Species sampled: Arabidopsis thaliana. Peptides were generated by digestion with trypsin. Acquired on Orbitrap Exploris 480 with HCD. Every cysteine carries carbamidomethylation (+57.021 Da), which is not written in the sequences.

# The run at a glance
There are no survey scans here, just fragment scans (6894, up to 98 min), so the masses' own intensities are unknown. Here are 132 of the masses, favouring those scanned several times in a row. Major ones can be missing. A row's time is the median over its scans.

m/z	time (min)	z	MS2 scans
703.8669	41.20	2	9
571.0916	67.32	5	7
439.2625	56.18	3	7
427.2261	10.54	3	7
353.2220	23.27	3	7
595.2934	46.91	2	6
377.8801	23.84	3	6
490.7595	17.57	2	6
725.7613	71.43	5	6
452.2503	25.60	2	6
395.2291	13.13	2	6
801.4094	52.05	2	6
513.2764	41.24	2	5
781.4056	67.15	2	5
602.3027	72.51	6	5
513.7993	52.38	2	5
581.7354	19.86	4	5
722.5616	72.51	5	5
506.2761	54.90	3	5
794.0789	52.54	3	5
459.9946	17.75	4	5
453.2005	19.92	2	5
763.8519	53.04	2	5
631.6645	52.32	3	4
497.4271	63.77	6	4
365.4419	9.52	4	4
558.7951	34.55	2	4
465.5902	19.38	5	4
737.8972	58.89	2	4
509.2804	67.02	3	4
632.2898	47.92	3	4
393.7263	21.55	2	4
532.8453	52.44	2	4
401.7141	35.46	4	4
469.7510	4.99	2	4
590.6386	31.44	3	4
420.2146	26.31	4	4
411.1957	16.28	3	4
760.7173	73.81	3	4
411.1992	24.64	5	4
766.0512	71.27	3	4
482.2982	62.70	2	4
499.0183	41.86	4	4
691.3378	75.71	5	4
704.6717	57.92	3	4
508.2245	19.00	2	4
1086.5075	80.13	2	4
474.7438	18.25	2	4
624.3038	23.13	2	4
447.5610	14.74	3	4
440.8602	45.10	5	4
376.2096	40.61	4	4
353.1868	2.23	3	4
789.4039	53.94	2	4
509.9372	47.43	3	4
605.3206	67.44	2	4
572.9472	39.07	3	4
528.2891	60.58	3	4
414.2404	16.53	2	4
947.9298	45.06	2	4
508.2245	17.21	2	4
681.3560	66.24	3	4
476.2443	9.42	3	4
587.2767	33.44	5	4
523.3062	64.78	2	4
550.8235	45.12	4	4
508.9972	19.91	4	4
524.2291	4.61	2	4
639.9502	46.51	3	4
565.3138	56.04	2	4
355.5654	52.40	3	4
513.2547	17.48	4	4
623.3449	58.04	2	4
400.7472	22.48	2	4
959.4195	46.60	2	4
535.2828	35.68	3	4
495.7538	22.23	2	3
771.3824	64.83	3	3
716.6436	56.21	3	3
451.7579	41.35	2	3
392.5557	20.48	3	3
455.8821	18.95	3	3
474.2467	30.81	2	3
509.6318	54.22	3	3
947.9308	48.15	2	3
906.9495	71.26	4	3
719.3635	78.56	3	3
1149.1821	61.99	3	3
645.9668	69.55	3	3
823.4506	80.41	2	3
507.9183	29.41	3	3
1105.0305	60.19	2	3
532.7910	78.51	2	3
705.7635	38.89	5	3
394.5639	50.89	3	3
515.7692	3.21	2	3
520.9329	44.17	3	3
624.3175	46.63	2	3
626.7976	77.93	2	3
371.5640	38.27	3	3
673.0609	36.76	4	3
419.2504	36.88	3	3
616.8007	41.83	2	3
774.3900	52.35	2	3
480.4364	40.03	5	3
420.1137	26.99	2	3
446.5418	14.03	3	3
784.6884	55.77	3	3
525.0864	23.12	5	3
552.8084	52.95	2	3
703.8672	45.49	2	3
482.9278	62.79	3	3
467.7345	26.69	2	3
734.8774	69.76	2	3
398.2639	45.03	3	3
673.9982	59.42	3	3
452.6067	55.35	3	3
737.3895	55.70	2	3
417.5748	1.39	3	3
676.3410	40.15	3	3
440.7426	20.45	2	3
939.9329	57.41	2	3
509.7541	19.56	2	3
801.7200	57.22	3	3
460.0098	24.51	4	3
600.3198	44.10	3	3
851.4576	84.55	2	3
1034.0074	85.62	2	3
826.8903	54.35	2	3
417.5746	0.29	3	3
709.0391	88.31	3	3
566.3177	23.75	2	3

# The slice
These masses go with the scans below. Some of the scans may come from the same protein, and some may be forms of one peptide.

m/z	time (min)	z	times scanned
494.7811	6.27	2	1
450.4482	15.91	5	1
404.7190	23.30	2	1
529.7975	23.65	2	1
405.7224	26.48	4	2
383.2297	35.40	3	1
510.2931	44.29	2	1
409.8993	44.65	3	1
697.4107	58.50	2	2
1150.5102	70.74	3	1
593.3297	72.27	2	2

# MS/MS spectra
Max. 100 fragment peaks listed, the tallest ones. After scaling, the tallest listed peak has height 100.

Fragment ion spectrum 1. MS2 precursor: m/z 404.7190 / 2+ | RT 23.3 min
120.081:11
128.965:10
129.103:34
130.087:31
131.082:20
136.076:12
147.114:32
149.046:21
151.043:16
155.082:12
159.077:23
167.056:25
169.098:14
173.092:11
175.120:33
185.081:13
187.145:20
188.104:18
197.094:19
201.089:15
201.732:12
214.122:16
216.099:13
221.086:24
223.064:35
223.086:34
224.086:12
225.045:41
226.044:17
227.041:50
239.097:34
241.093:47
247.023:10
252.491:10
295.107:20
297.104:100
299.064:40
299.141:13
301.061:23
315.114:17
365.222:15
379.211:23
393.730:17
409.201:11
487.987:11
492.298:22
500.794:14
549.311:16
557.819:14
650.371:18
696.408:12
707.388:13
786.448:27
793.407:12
Peak assignments: 175.120 y1 +R, 379.211 y3 +GF, 492.298 y4 +I, 650.371 y6 +SA, 707.388 y7 +G, 159.077 b2 +TG, 131.082 a2, 120.081 F immonium
Candidate: TGSAIGFR, very likely, 90%
From: hypothetical protein (AXX17_At1g19960, A0A178W2I7)

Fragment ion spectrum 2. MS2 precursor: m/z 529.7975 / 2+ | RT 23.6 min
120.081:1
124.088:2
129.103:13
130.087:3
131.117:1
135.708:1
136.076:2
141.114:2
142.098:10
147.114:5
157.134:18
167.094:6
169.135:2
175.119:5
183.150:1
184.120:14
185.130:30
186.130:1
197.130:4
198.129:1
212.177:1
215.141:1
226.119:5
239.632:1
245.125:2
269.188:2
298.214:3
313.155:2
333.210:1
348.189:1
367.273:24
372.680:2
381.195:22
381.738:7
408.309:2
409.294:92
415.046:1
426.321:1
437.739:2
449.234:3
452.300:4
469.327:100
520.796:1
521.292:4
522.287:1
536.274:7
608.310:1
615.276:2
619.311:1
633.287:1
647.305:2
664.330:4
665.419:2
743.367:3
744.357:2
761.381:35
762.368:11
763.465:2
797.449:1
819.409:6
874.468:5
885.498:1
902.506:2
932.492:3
Peak assignments: 147.114 y1 +K, 348.189 y3 +SN, 449.234 y4 +T, 536.274 y5 +S, 664.330 y6 +Q, 761.381 y7 +P, 381.195 y7++, 874.468 y8 +L, 437.739 y8++, 185.130 b2 +AL, 298.214 b3 +L, 129.103 y1-H2O, 130.087 y1-NH3, 647.305 y6-NH3, 743.367 y7-H2O, 744.357 y7-NH3, 372.680 y7-NH3++, 157.134 a2, 520.796 prec-H2O++, 521.292 prec-NH3++, 313.155 PQS internal, 615.276 PQSTSN internal
Candidate: ALLPQSTSNK, near certain, 99%
From: Rhodanese-like domain-containing protein 4, chloroplastic (STR4, Q9M158)

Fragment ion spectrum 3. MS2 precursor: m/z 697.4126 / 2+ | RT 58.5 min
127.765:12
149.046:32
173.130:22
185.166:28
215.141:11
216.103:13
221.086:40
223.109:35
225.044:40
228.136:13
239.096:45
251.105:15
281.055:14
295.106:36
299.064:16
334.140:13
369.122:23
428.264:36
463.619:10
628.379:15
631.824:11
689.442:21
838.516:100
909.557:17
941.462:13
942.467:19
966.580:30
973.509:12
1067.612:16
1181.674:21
Peak assignments: 428.264 y4, 628.379 y6 +TV, 838.516 y8 +PI, 909.557 y9 +A, 1067.612 y11 +TG, 1181.674 y12 +N, 966.580 b10, 185.166 a2
Candidate: VLNTGAPITVPVGR, very likely, 90%
From: ATP synthase subunit beta-1, mitochondrial (At5g08670, P83483) (or a close relative)

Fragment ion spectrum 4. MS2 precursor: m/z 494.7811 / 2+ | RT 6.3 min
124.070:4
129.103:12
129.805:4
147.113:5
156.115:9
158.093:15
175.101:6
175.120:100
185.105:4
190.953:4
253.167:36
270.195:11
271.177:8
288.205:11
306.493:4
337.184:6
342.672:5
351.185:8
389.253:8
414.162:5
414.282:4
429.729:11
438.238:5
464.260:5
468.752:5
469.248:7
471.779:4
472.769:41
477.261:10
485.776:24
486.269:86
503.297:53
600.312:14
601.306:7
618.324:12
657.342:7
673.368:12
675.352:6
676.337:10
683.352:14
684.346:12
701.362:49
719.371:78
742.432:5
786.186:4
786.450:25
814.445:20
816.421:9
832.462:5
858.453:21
Peak assignments: 175.120 y1 +R, 288.205 y2 +I, 389.253 y3 +T, 503.297 y4 +N, 618.324 y5 +D, 719.371 y6 +T, 438.238 y7++ +R, 270.195 b2 +LR, 486.269 b4 +TD, 600.312 b5 +N, 701.362 b6 +T, 351.185 b6++, 814.445 b7 +I, 158.093 y1-NH3, 271.177 y2-NH3, 858.453 y7-NH3, 429.729 y7-NH3++, 253.167 b2-NH3, 469.248 b4-NH3, 683.352 b6-H2O, 342.672 b6-NH3++, 673.368 a6, 786.450 a7, 485.776 prec-H2O++
Candidate: LRTDNTIR, near certain, 99%
From: Large ribosomal subunit protein eL39z/eL39x (RPL39A, P51424)

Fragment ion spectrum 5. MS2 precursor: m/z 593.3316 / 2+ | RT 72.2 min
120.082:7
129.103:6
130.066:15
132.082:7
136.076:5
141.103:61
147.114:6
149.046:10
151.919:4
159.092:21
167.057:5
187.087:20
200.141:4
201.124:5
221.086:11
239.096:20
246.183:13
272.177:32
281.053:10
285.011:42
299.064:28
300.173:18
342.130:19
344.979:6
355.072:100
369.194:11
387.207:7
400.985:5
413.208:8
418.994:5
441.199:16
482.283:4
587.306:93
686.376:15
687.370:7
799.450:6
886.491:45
Peak assignments: 147.114 y1 +K, 246.183 y2 +V, 587.306 y5 +PED, 686.376 y6 +V, 799.450 y7 +L, 886.491 y8 +S, 300.173 b2 +LW, 387.207 b3 +S, 129.103 y1-H2O, 369.194 b3-H2O, 482.283 b4-H2O, 272.177 a2, 342.130 PED internal, 441.199 VPED internal, 159.092 W immonium
Candidate: LWSLVPEDVK, near certain, 99%
From: Large ribosomal subunit protein uL15y (RPL27AB, Q9LR33) (or a close relative)

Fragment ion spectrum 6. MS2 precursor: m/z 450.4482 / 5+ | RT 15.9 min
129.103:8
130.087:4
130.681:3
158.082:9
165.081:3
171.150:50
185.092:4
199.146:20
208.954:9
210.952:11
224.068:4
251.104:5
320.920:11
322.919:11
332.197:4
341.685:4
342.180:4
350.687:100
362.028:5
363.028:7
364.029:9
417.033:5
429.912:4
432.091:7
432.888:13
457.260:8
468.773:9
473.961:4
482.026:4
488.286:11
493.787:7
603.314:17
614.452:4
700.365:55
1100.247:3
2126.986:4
Peak assignments: -
Candidate: no reliable match

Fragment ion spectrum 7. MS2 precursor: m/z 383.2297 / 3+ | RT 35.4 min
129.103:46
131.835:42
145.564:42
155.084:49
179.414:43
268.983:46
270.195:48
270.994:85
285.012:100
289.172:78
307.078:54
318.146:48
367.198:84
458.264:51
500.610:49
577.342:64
Peak assignments: 577.342 y5, 289.172 y5++, 458.264 b4, 129.103 y1-H2O, 318.146 PGY internal
Candidate: KVTELPGYIK, toss-up, 60%
From: AT4g30010/F6G3_40 (At4g30010, Q9SZV4), if the peptide is right

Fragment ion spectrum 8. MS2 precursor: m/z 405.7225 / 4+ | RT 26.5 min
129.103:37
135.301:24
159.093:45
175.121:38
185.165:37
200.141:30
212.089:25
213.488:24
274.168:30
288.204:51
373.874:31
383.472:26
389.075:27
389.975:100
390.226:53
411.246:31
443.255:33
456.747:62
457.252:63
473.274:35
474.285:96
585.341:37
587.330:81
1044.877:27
Peak assignments: 175.121 y1 +R, 288.204 y2 +I, 474.285 y3 +W, 411.246 y6++ +IPH, 456.747 b7++, 159.093 W immonium, 457.252 b7++ iso1
Candidate: M(ox)RQNRPIPHWIR, very likely, 90%
From: Large ribosomal subunit protein eL39z/eL39x (RPL39A, P51424)

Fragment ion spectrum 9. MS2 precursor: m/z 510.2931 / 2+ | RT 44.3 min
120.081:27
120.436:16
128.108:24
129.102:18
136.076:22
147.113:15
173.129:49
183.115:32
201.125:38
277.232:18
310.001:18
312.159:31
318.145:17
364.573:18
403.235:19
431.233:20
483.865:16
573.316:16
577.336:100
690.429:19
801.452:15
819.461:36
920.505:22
Peak assignments: 147.113 y1 +K, 577.336 y5, 690.429 y6 +L, 819.461 y7 +E, 920.505 y8 +T, 201.125 b2 +VT, 129.102 y1-H2O, 801.452 y7-H2O, 183.115 b2-H2O, 312.159 b3-H2O, 173.129 a2, 318.145 PGY internal, 431.233 LPGY internal, 136.076 Y immonium
Candidate: VTELPGYIK, near certain, 99%
From: AT4g30010/F6G3_40 (At4g30010, Q9SZV4)

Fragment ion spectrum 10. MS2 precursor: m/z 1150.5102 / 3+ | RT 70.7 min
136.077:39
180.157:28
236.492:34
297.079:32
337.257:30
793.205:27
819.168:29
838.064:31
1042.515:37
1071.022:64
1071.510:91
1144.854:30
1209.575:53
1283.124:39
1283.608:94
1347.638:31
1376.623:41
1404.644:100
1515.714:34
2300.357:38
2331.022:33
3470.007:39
Peak assignments: 1042.515 y22++, 1071.022 y23++ +G, 1209.575 y26++ +GGY, 1283.124 y27++ +F, 1347.638 y28++ +E, 1404.644 y30++ +GG, 1144.854 prec-NH3+++, 136.077 Y immonium
Candidate: SGGYGGYGGEFGGYGGGGYGGGVGPYRGEPALGYSGR, toss-up, 60%
From: RRM domain-containing protein (AXX17_At5g38220, A0A178UM22), if the peptide is right

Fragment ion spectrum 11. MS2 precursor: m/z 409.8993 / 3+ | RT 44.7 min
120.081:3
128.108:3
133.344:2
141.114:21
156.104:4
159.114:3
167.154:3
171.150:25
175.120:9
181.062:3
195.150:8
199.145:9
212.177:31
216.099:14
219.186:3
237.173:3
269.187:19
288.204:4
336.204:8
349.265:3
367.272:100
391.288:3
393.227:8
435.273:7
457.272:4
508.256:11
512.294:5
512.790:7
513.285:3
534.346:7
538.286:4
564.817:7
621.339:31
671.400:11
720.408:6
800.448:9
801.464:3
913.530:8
Peak assignments: 175.120 y1 +R, 288.204 y2 +I, 435.273 y3 +F, 534.346 y4 +V, 671.400 y5 +H, 336.204 y5++, 800.448 y6 +E, 913.530 y7 +L, 457.272 y7++, 564.817 y9++ +SQ, 512.294 y8-H2O++, 512.790 y8-NH3++, 159.114 a2, 508.256 QLEH internal, 120.081 F immonium
Candidate: VSQLEHVFIR, near certain, 99%
From: Small nuclear ribonucleoprotein SmD3a (SMD3A, Q9S7E6) (or a close relative)

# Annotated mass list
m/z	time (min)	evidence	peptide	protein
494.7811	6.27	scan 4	LRTDNTIR	RPL39A
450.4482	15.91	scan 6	not assigned	-
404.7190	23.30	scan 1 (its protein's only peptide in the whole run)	TGSAIGFR	hypothetical protein (A0A178W2I7) (rests on one peptide)
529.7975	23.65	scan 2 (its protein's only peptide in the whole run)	ALLPQSTSNK	STR4 (rests on one peptide)
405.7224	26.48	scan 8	M(ox)RQNRPIPHWIR	RPL39A
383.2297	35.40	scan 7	KVTELPGYIK (uncertain)	AT4g30010/F6G3_40 (Q9SZV4), if the peptide is right
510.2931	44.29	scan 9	VTELPGYIK	AT4g30010/F6G3_40 (Q9SZV4)
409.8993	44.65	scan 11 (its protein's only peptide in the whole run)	VSQLEHVFIR	SMD3A (or a close relative) (rests on one peptide)
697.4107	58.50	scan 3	VLNTGAPITVPVGR	At5g08670 (or a close relative)
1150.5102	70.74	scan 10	SGGYGGYGGEFGGYGGGGYGGGVGPYRGEPALGYSGR (uncertain)	RRM domain-containing protein (A0A178UM22), if the peptide is right
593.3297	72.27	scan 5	LWSLVPEDVK	RPL27AB (or a close relative)

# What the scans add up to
- Scans 4 and 8: 2 peptides of Large ribosomal subunit protein eL39z/eL39x (RPL39A, P51424). These scans cover residues 17-36 of its 51 residues.